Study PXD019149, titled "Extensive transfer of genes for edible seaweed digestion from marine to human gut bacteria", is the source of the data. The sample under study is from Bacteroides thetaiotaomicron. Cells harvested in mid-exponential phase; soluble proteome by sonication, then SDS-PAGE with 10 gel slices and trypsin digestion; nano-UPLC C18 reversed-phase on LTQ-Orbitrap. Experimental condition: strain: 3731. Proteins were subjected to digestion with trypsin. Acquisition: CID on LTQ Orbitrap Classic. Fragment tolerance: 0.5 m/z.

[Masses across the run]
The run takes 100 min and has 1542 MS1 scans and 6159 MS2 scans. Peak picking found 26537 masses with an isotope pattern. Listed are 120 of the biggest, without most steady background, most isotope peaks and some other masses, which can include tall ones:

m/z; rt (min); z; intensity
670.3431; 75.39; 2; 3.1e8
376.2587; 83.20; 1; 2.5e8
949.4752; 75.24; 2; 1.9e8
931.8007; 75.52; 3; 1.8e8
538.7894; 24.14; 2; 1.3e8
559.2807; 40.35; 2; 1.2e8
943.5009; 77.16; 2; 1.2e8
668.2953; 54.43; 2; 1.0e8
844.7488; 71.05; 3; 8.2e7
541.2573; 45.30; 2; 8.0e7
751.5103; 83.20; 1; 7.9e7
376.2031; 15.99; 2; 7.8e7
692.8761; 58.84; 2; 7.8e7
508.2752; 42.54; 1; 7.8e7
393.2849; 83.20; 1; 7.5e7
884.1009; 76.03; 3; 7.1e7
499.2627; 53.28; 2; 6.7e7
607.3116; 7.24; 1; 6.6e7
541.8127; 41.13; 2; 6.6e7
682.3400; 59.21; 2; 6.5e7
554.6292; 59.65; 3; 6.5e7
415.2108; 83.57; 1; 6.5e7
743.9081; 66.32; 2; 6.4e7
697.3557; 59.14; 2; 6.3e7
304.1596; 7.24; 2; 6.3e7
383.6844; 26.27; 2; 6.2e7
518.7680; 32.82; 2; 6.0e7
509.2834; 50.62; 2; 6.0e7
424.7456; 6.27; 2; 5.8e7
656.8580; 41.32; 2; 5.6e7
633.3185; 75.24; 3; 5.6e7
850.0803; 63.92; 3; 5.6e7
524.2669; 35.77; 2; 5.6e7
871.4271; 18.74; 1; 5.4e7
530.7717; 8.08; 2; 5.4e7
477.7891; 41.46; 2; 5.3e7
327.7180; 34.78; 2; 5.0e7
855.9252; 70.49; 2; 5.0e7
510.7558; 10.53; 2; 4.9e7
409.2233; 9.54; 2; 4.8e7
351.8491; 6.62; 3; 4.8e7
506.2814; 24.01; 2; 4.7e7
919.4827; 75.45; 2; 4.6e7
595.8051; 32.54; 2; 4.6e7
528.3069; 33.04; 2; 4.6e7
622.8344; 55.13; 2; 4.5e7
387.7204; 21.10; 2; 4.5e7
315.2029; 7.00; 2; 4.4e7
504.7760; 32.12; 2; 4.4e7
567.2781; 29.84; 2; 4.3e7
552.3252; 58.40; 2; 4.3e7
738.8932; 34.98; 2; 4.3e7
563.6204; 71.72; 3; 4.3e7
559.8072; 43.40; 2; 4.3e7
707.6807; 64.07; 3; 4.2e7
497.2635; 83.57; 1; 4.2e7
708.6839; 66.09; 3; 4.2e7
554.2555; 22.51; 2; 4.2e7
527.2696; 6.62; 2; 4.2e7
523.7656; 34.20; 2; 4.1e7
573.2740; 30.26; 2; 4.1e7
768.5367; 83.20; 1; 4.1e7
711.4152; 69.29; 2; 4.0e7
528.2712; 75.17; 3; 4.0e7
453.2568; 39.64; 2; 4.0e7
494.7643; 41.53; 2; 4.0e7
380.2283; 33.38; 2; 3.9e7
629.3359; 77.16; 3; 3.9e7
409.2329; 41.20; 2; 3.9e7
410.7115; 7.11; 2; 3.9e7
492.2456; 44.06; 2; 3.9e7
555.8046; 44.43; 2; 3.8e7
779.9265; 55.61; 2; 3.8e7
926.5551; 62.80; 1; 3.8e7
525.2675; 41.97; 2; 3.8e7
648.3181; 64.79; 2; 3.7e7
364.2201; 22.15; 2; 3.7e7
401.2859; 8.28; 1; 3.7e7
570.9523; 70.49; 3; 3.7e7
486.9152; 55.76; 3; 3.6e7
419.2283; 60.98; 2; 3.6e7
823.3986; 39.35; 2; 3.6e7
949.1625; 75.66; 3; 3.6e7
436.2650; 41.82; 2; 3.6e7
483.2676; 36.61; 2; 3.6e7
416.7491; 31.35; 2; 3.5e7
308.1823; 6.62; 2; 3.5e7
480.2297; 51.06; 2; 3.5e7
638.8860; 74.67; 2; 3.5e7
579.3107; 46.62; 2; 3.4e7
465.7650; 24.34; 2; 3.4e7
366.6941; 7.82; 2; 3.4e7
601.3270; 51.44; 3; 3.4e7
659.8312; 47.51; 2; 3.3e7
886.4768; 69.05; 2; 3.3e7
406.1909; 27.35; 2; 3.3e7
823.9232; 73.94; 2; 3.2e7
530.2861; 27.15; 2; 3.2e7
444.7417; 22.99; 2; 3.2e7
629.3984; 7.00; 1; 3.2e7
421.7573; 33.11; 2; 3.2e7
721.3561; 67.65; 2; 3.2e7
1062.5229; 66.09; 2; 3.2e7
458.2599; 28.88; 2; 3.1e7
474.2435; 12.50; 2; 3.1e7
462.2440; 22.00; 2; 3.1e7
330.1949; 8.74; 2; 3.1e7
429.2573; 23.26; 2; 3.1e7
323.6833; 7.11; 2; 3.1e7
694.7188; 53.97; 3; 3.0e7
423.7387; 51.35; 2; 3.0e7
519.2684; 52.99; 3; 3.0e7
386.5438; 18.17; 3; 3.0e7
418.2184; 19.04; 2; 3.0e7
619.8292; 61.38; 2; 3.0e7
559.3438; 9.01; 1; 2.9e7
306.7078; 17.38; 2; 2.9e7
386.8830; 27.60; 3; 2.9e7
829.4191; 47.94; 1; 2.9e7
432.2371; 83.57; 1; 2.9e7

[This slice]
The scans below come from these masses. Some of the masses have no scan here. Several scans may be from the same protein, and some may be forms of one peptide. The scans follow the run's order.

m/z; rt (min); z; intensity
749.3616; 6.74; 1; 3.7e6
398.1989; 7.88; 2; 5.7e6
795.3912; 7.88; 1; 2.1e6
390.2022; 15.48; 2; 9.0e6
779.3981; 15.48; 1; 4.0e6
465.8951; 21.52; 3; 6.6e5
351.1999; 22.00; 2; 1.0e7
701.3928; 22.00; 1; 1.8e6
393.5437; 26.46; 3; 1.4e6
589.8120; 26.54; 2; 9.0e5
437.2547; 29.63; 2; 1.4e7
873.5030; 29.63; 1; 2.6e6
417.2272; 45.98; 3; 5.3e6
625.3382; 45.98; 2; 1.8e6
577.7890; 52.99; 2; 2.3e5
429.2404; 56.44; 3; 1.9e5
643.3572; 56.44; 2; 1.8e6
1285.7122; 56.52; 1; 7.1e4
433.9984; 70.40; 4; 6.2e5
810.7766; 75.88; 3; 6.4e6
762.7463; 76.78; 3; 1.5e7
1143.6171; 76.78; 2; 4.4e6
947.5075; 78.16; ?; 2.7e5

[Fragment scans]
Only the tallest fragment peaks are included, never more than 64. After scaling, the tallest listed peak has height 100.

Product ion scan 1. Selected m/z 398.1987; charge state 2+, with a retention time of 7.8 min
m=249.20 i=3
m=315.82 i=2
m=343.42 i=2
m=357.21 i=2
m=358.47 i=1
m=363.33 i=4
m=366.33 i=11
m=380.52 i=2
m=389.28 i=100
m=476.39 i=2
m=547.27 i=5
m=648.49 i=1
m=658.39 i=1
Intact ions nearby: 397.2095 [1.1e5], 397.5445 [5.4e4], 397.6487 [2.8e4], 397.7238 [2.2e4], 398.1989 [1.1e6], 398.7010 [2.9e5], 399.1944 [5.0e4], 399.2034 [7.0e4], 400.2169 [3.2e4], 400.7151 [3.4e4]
Marked peaks: 363.33 = y3, 476.39 = y4, 547.27 = y5, 249.20 = b2, 389.28 = prec-H2O 2+
Peptide: M(ox)TAITDK, firm, 99%
From: Large ribosomal subunit protein uL23 (rplW, A0A0P0EPQ5)

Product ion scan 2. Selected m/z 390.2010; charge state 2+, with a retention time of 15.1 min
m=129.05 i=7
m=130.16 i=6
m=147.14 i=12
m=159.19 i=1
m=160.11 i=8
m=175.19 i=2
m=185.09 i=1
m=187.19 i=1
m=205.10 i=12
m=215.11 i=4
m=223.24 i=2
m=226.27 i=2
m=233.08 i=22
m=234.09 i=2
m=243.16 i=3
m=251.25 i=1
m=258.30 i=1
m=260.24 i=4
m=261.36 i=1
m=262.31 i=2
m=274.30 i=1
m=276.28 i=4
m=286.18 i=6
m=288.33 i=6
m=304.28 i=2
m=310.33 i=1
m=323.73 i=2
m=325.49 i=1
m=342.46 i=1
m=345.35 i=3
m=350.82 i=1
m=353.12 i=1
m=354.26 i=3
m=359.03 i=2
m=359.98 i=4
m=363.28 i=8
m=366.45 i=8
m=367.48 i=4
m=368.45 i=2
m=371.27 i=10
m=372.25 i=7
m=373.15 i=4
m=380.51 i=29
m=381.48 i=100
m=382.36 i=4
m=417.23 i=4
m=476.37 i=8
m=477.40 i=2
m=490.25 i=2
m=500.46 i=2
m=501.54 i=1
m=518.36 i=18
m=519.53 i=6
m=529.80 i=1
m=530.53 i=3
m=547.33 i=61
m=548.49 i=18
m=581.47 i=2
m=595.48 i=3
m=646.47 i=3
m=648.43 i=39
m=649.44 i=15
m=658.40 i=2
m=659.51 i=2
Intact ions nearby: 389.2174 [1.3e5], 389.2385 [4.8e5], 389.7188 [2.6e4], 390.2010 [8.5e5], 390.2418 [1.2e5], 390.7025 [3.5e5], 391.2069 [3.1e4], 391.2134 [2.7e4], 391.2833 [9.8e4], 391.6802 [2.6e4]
Compared with scan 1, this peptide measures about 16.00 Da lighter. The peaks in common include that scan's y3, y4 and y5. Moved by the same mass: that scan's b2 to 233.08.
Marked peaks: 147.14 = y1, 363.28 = y3, 476.37 = y4, 547.33 = y5, 648.43 = y6, 233.08 = b2, 304.28 = b3, 417.23 = b4, 518.36 = b5, 215.11 = b2-H2O, 286.18 = b3-H2O, 205.10 = a2, 276.28 = a3, 381.48 = prec-H2O 2+, 477.40 = y4 isotope, 519.53 = b5 isotope, 548.49 = y5 isotope, 649.44 = y6 isotope
Peptide: MTAITDK, firm, 99%
From: Large ribosomal subunit protein uL23 (rplW, A0A0P0EPQ5)

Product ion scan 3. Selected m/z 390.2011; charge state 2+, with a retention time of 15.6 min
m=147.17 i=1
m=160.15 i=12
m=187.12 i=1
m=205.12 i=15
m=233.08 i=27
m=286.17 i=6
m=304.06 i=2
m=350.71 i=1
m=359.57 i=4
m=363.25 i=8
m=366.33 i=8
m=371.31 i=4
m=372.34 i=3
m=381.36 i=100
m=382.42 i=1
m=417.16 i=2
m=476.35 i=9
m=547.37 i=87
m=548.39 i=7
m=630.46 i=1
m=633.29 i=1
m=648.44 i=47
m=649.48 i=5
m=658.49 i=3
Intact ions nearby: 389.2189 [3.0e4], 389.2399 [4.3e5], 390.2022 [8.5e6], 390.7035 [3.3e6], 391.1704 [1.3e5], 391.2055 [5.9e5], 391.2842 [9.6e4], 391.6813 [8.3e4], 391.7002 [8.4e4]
The same precursor as scan 2. Recurring here: scan 2's b2, b3, b4, y1, y3, y4, y5 and y6.
Marked peaks: 147.17 = y1, 363.25 = y3, 476.35 = y4, 547.37 = y5, 648.44 = y6, 233.08 = b2, 304.06 = b3, 417.16 = b4, 633.29 = b6, 286.17 = b3-H2O, 205.12 = a2, 381.36 = prec-H2O 2+, 548.39 = y5 isotope, 649.48 = y6 isotope
Peptide: MTAITDK, firm, 99%
From: Large ribosomal subunit protein uL23 (rplW, A0A0P0EPQ5)

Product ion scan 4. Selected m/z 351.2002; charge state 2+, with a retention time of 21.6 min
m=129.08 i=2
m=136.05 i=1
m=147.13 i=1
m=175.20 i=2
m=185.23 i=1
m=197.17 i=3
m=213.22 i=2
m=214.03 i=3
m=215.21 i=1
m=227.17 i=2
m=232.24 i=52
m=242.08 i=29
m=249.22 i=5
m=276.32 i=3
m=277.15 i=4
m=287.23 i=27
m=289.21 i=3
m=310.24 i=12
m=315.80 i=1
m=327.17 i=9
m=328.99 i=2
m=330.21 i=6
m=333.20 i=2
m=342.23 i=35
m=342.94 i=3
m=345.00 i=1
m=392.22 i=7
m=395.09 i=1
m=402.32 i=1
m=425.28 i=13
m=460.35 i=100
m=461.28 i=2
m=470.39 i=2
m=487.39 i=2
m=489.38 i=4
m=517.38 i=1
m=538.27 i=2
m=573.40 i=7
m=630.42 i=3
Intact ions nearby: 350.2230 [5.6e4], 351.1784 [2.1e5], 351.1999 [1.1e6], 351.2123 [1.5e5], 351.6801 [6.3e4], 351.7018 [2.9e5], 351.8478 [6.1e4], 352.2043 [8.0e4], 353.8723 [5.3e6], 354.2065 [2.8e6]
Marked peaks: 175.20 = y1, 232.24 = y2, 460.35 = y4, 573.40 = y5, 287.23 = y5 2+, 630.42 = y6, 242.08 = b3, 470.39 = b5, 330.21 = y3-NH3, 342.23 = prec-H2O 2+, 461.28 = y4 isotope
Peptide: AGIIN(deam)GR, firm, 99%
From: Large ribosomal subunit protein uL23 (rplW, A0A0P0EPQ5)

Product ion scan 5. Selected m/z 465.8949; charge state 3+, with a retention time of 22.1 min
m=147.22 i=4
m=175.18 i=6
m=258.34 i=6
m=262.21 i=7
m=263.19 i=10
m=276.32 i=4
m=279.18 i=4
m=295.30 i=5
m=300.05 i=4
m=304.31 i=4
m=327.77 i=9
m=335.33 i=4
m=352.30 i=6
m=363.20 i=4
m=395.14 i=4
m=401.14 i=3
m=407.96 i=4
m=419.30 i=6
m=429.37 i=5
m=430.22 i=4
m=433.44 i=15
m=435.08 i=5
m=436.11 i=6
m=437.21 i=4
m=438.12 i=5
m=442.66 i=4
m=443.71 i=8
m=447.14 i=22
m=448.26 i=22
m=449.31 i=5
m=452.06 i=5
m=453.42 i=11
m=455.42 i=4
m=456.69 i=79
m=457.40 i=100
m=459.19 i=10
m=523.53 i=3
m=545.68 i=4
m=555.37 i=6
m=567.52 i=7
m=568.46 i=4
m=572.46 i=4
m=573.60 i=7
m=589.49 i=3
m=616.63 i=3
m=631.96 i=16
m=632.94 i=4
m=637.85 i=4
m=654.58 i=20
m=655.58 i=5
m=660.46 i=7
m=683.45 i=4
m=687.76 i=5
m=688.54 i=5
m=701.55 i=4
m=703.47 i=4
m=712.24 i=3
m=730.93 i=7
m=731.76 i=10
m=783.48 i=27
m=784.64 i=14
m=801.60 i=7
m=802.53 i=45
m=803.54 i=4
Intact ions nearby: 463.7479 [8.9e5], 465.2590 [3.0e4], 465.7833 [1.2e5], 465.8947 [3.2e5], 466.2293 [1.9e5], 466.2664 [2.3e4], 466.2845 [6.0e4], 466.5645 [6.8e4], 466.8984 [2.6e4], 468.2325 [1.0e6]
Marked peaks: nothing assigned
Peptide: no reliable match

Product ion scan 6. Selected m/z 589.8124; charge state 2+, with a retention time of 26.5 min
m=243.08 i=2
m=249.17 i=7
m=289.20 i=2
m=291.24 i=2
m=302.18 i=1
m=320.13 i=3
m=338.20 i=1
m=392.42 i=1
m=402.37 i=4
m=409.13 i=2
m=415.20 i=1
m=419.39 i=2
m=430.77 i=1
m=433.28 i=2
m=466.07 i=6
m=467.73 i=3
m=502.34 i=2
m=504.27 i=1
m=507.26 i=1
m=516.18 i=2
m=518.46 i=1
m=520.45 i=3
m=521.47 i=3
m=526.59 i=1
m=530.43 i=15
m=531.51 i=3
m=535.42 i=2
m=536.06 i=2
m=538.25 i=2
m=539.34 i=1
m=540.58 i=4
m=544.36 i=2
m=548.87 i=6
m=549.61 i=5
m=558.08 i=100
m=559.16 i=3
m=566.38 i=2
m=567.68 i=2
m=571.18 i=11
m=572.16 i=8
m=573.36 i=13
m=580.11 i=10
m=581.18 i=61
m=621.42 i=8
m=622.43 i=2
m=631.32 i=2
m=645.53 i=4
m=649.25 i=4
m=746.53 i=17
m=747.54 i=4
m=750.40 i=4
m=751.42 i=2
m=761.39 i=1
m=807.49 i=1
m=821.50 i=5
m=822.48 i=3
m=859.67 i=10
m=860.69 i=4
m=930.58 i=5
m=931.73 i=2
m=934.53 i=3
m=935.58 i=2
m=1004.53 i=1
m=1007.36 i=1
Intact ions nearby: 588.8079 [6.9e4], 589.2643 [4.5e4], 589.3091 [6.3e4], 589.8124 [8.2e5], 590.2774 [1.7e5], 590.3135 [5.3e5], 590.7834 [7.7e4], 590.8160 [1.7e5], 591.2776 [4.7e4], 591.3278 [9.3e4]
Relative to scan 1, this peptide measures about 383.23 Da heavier. Recurring here: scan 1's b2. Shifted by that mass: scan 1's y3 to 746.53 (y6 here), y4 to 859.67 (y7 here), y5 to 930.58 (y8 here).
Marked peaks: 402.37 = y3, 530.43 = y4, 645.53 = y5, 746.53 = y6, 859.67 = y7, 930.58 = y8, 249.17 = b2, 320.13 = b3, 433.28 = b4, 649.25 = b6, 621.42 = a6, 581.18 = prec-H2O 2+, 531.51 = y4 isotope, 747.54 = y6 isotope, 860.69 = y7 isotope, 931.73 = y8 isotope
Peptide: M(ox)TAITDKLNR, firm, 99%
From: Large ribosomal subunit protein uL23 (rplW, A0A0P0EPQ5)

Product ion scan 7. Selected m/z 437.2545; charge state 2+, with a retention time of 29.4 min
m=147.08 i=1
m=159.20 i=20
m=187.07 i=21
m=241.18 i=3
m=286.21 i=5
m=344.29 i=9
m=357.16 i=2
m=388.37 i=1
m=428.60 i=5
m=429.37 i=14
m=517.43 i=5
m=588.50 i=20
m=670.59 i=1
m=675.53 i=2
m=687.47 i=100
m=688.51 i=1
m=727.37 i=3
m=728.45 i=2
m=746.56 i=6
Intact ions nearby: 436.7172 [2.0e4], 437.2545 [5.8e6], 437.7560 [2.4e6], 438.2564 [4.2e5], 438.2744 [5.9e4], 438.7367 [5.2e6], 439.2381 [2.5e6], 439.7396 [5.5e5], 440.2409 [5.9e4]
Marked peaks: 147.08 = y1, 388.37 = y3, 517.43 = y4, 588.50 = y5, 687.47 = y6, 344.29 = y6 2+, 187.07 = b2, 286.21 = b3, 357.16 = b4, 727.37 = b7, 159.20 = a2, 688.51 = y6 isotope, 728.45 = b7 isotope
Peptide: SVVAELQK, firm, 99%
From: Transcriptional regulator (asnC_2, A0A0P0F8W2)

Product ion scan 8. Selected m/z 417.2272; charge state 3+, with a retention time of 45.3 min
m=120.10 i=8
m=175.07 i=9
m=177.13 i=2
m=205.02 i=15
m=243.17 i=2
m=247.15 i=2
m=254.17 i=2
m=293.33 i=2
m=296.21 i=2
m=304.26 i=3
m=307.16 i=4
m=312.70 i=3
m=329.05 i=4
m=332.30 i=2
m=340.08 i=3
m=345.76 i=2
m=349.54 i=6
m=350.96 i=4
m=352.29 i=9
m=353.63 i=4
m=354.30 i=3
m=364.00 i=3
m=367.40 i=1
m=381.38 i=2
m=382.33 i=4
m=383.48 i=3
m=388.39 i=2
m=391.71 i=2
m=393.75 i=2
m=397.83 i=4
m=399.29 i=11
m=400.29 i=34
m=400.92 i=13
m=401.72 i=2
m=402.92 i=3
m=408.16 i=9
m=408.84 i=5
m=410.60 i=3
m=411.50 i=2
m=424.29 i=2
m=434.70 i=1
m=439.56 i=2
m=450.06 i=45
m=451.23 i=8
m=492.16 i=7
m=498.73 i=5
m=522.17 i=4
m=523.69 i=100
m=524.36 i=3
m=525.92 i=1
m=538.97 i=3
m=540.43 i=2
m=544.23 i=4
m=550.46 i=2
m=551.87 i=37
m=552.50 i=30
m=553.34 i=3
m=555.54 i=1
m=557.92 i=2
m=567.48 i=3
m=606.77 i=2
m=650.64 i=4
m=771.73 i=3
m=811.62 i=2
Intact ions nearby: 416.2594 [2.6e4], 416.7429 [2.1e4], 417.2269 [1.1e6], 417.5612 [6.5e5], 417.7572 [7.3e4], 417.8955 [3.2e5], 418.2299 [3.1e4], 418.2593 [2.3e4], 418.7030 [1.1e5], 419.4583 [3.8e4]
Marked peaks: 332.30 = y3, 544.23 = y5, 350.96 = y6 2+, 400.29 = y7 2+, 450.06 = y8 2+, 523.69 = y9 2+, 551.87 = y10 2+, 205.02 = b2, 352.29 = b3, 552.50 = b10 2+, 177.13 = a2, 120.10 = Imm-F
Peptide: FGFVVRPDANK, firm, 99%
From: Large ribosomal subunit protein uL23 (rplW, A0A0P0EPQ5)

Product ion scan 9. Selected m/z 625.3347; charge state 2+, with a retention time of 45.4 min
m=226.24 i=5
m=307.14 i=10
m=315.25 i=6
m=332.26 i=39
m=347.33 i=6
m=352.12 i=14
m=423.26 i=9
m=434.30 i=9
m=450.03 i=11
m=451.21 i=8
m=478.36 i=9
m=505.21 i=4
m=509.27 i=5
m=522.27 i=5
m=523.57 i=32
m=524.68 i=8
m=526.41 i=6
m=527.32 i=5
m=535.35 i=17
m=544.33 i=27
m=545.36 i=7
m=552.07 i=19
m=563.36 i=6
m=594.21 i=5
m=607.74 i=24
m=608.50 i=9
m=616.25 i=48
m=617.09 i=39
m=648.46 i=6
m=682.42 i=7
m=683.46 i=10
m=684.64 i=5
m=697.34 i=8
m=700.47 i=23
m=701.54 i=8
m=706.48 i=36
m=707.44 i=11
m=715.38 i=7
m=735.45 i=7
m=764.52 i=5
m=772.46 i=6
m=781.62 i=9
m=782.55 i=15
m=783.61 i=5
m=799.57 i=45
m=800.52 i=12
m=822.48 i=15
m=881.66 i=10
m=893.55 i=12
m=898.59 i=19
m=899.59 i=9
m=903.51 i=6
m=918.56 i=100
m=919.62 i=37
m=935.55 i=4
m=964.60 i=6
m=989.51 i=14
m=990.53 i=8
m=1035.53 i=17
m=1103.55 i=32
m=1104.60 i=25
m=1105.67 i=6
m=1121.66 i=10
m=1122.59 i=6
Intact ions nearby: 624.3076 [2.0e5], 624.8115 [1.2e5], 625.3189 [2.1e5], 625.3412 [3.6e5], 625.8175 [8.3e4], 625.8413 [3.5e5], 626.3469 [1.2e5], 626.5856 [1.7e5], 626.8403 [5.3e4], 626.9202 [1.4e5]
Same neutral mass as scan 8, at another charge and at about the same time. The peaks in common include scan 8's b3, y3, y5, y8 2+, y9 2+ and y10 2+.
Marked peaks: 332.26 = y3, 544.33 = y5, 700.47 = y6, 799.57 = y7, 898.59 = y8, 450.03 = y8 2+, 523.57 = y9 2+, 552.07 = y10 2+, 352.12 = b3, 706.48 = b6, 918.56 = b8, 989.51 = b9, 1103.55 = b10, 315.25 = y3-NH3, 526.41 = y5-H2O, 682.42 = y6-H2O, 683.46 = y6-NH3, 782.55 = y7-NH3, 434.30 = b4-NH3, 423.26 = a4, 616.25 = prec-H2O 2+, 545.36 = y5 isotope, 684.64 = y6-NH3 isotope, 701.54 = y6 isotope, 707.44 = b6 isotope, 783.61 = y7-NH3 isotope, 800.52 = y7 isotope, 899.59 = y8 isotope, 919.62 = b8 isotope, 990.53 = b9 isotope, 1104.60 = b10 isotope
Peptide: FGFVVRPDANK, firm, 99%
From: Large ribosomal subunit protein uL23 (rplW, A0A0P0EPQ5)

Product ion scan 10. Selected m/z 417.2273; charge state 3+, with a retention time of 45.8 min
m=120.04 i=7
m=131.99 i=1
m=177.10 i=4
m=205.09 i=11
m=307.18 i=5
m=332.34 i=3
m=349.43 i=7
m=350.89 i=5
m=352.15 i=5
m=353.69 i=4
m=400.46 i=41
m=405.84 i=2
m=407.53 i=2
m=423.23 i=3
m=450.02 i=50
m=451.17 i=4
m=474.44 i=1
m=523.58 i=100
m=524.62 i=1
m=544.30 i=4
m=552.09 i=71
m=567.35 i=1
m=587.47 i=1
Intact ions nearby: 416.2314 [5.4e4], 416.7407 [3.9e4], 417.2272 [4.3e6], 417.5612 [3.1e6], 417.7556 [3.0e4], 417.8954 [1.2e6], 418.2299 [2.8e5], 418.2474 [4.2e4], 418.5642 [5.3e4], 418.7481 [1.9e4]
The same precursor as scan 8 and at about the same time. Shared peaks include that scan's b2, b3, y5, y6 2+, y7 2+, y8 2+ and y9 2+.
Marked peaks: 544.30 = y5, 350.89 = y6 2+, 400.46 = y7 2+, 450.02 = y8 2+, 523.58 = y9 2+, 205.09 = b2, 352.15 = b3, 353.69 = b6 2+, 177.10 = a2, 423.23 = a4, 552.09 = y10 2+ or b10 2+
Peptide: FGFVVRPDANK, firm, 99%
From: Large ribosomal subunit protein uL23 (rplW, A0A0P0EPQ5)

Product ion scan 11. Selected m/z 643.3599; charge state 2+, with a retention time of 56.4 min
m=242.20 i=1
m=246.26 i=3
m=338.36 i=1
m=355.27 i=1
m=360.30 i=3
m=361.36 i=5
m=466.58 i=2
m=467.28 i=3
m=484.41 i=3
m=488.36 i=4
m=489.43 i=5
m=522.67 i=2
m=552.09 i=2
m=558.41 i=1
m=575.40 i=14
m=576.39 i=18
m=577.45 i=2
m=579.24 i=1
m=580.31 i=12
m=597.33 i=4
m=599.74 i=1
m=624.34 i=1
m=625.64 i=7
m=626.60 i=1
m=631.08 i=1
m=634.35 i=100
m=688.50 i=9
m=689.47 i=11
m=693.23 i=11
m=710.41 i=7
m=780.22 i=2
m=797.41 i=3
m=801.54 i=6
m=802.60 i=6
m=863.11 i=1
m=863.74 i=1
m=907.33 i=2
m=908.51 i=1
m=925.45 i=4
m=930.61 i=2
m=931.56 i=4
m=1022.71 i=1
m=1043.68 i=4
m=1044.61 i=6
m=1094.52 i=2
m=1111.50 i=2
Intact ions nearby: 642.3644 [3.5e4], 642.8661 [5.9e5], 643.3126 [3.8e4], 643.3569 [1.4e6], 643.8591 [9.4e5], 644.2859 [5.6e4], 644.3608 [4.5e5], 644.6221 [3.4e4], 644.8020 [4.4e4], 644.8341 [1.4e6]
Marked peaks: 246.26 = y2, 361.36 = y3, 489.43 = y4, 576.39 = y5, 689.47 = y6, 802.60 = y7, 931.56 = y8, 1044.61 = y9, 484.41 = b4, 597.33 = b5, 710.41 = b6, 797.41 = b7, 925.45 = b8, 467.28 = b4-NH3, 580.31 = b5-NH3, 634.35 = prec-H2O 2+, 577.45 = y5 isotope
Peptide: QILEIISQN(deam)AR, good, 95%
From: Transcriptional regulator (asnC_2, A0A0P0F8W2)

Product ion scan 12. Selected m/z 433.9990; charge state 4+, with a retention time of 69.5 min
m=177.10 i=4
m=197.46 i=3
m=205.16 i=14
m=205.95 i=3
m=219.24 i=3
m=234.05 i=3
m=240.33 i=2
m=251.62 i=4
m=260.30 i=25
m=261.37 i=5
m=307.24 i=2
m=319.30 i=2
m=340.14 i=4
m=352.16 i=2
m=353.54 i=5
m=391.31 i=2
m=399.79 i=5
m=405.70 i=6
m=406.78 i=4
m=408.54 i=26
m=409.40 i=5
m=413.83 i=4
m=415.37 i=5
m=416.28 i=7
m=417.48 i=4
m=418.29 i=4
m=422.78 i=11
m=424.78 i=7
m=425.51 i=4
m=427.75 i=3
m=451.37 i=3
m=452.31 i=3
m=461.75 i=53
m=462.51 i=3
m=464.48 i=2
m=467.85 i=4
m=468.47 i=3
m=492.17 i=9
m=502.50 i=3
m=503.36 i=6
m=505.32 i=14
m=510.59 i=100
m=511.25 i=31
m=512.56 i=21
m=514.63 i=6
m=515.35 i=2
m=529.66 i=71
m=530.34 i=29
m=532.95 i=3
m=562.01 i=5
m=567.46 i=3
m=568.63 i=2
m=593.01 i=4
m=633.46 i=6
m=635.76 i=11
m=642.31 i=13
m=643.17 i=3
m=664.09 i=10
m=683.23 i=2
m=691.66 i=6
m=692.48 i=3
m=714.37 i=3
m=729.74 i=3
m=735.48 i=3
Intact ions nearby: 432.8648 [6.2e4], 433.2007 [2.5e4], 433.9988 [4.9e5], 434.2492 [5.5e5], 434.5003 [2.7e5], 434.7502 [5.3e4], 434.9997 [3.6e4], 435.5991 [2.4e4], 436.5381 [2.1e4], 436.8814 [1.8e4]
Against scan 10, the neutral mass is about 483.31 Da heavier. The peaks in common include scan 10's b2 and b3. Shifted by that mass, divided by the ion's charge: scan 10's y7 2+ to 642.31 (y11 2+ here).
Marked peaks: 260.30 = y2, 408.54 = y7 2+, 642.31 = y11 2+, 461.75 = y12 3+, 510.59 = y13 3+, 205.16 = b2, 352.16 = b3, 492.17 = b13 3+, 505.32 = y9-H2O 2+, 664.09 = b12-H2O 2+, 529.66 = y14 3+ or b14 3+
Peptide: FGFVVRPDANKLEIK, good, 95%
From: Large ribosomal subunit protein uL23 (rplW, A0A0P0EPQ5)

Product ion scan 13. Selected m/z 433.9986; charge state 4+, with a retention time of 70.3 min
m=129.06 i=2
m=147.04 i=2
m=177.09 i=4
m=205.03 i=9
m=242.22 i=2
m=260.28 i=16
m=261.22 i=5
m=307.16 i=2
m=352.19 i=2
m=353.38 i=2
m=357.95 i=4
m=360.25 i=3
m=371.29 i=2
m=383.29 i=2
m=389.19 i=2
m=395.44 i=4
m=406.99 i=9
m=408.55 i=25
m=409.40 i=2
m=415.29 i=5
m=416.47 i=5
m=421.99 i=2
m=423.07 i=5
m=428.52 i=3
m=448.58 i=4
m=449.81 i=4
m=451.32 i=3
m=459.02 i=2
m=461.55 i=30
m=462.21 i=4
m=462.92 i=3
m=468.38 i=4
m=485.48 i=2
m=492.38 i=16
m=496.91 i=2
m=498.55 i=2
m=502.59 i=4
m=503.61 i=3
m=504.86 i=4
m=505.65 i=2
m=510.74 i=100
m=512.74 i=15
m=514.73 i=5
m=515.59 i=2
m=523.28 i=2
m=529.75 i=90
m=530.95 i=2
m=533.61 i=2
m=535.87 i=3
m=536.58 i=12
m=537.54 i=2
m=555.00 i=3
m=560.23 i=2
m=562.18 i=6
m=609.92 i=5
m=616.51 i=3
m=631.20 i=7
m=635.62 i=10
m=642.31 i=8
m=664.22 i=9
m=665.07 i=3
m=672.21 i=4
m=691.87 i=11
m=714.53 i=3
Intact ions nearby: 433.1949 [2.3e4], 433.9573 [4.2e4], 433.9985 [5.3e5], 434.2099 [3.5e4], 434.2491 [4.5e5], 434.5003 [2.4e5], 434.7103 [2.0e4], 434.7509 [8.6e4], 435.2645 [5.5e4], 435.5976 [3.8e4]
Same precursor as scan 12. Recurring here: that scan's b2, b3, b13 3+, y2, y7 2+, y12 3+ and y13 3+.
Marked peaks: 260.28 = y2, 408.55 = y7 2+, 691.87 = y12 2+, 461.55 = y12 3+, 510.74 = y13 3+, 205.03 = b2, 352.19 = b3, 451.32 = b4, 492.38 = b13 3+, 664.22 = b12-H2O 2+, 529.75 = y14 3+ or b14 3+
Peptide: FGFVVRPDANKLEIK, firm, 99%
From: Large ribosomal subunit protein uL23 (rplW, A0A0P0EPQ5)

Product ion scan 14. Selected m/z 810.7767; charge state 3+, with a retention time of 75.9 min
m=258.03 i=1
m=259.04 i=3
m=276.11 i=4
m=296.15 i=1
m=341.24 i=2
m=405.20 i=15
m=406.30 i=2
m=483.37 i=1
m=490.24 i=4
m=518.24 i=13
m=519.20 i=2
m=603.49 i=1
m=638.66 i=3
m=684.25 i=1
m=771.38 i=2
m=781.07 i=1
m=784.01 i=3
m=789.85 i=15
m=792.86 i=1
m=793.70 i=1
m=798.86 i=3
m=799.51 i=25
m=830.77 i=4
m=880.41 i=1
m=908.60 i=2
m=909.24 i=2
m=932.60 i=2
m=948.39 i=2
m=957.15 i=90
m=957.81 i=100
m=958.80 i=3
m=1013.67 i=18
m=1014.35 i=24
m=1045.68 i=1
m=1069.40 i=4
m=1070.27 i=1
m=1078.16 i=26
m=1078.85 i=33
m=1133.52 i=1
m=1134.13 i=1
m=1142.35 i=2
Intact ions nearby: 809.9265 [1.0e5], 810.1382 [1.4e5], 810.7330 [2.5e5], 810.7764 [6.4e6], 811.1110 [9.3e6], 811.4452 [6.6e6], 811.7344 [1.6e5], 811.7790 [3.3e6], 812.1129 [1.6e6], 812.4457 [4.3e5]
Marked peaks: 932.60 = y8, 830.77 = y15 2+, 908.60 = y17 2+, 957.15 = y18 2+, 638.66 = y18 3+, 1013.67 = y19 2+, 1078.16 = y20 2+, 1142.35 = y21 2+, 276.11 = b2, 405.20 = b3, 518.24 = b4, 1078.85 = b20 2+, 259.04 = b2-NH3, 490.24 = a4, 406.30 = b3 isotope, 519.20 = b4 isotope
Peptide: M(ox)QEIPGVVATETLISLEQSIKK, firm, 99%
From: Transcriptional regulator (asnC_2, A0A0P0F8W2)

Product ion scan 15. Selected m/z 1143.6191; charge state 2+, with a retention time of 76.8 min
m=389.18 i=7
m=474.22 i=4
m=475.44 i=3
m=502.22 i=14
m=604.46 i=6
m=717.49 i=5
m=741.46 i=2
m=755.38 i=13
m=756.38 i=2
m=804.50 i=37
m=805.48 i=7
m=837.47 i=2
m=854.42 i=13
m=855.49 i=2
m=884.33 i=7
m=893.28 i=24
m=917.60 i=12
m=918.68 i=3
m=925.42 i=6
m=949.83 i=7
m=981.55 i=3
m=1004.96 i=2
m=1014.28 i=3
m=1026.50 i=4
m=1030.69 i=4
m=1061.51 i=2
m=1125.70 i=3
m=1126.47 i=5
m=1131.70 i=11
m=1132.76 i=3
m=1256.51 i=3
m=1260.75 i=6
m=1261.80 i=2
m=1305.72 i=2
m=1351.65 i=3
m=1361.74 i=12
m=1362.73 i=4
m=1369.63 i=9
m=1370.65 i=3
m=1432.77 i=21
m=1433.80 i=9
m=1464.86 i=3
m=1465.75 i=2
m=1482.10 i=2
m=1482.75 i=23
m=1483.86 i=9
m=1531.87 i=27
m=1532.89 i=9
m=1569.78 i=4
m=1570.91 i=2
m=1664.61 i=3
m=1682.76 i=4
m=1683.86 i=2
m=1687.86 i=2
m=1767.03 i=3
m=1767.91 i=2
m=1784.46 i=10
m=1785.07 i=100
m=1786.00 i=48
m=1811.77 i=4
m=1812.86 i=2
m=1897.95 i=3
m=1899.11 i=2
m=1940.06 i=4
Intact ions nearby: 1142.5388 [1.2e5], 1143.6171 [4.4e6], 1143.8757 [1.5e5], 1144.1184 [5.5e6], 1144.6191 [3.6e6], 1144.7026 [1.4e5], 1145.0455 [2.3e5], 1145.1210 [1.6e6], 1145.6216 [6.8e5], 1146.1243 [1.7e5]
Marked peaks: 604.46 = y5, 717.49 = y6, 804.50 = y7, 917.60 = y8, 1030.69 = y9, 1131.70 = y10, 1260.75 = y11, 1361.74 = y12, 1432.77 = y13, 1531.87 = y14, 1687.86 = y16, 1785.07 = y17, 893.28 = y17 2+, 1897.95 = y18, 389.18 = b3, 502.22 = b4, 755.38 = b7, 854.42 = b8, 925.42 = b9, 1026.50 = b10, 1256.51 = b12, 1369.63 = b13, 1482.75 = b14, 1569.78 = b15, 1940.06 = b18, 1767.03 = y17-H2O, 837.47 = b8-NH3, 1351.65 = b13-H2O, 1464.86 = b14-H2O, 474.22 = a4, 756.38 = b7 isotope, 805.48 = y7 isotope, 855.49 = b8 isotope, 918.68 = y8 isotope, 1132.76 = y10 isotope, 1261.80 = y11 isotope, 1362.73 = y12 isotope, 1370.65 = b13 isotope, 1433.80 = y13 isotope, 1483.86 = b14 isotope, 1532.89 = y14 isotope, 1570.91 = b15 isotope, 1786.00 = y17 isotope, 1899.11 = y18 isotope
Peptide: MQEIPGVVATETLISLEQSIK, firm, 99%
From: Transcriptional regulator (asnC_2, A0A0P0F8W2)

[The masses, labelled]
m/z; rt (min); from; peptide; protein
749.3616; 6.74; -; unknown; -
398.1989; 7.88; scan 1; M(ox)TAITDK; rplW
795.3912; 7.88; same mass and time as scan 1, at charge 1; M(ox)TAITDK; rplW
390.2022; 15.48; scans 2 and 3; MTAITDK; rplW
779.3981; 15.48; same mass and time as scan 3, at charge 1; MTAITDK; rplW
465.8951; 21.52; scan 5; unknown; -
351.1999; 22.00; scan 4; AGIIN(deam)GR; rplW
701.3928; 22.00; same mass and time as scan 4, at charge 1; AGIIN(deam)GR; rplW
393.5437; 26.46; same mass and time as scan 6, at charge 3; M(ox)TAITDKLNR; rplW
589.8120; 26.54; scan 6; M(ox)TAITDKLNR; rplW
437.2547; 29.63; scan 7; SVVAELQK; Transcriptional regulator (A0A0P0F8W2)
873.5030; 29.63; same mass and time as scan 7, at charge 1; SVVAELQK; Transcriptional regulator (A0A0P0F8W2)
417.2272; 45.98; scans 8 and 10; FGFVVRPDANK; rplW
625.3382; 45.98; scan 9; FGFVVRPDANK; rplW
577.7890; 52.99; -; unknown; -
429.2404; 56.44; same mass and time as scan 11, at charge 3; QILEIISQN(deam)AR; Transcriptional regulator (A0A0P0F8W2)
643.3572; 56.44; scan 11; QILEIISQN(deam)AR; Transcriptional regulator (A0A0P0F8W2)
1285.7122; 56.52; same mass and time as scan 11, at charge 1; QILEIISQN(deam)AR; Transcriptional regulator (A0A0P0F8W2)
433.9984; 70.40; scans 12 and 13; FGFVVRPDANKLEIK; rplW
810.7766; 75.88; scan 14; M(ox)QEIPGVVATETLISLEQSIKK; Transcriptional regulator (A0A0P0F8W2)
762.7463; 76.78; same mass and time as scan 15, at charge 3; MQEIPGVVATETLISLEQSIK; Transcriptional regulator (A0A0P0F8W2)
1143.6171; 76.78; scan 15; MQEIPGVVATETLISLEQSIK; Transcriptional regulator (A0A0P0F8W2)
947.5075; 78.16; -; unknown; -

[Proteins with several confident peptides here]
- Scans 1, 2, 3, 4, 6, 8, 9, 10, 12 and 13: 5 peptides of Large ribosomal subunit protein uL23 (rplW, A0A0P0EPQ5). These scans cover residues 13-37 and 67-73 of its 96 residues.
- Scans 7, 11, 14 and 15: 4 peptides of Transcriptional regulator (asnC_2, A0A0P0F8W2). These scans cover residues 10-20, 82-89 and 125-146 of its 154 residues.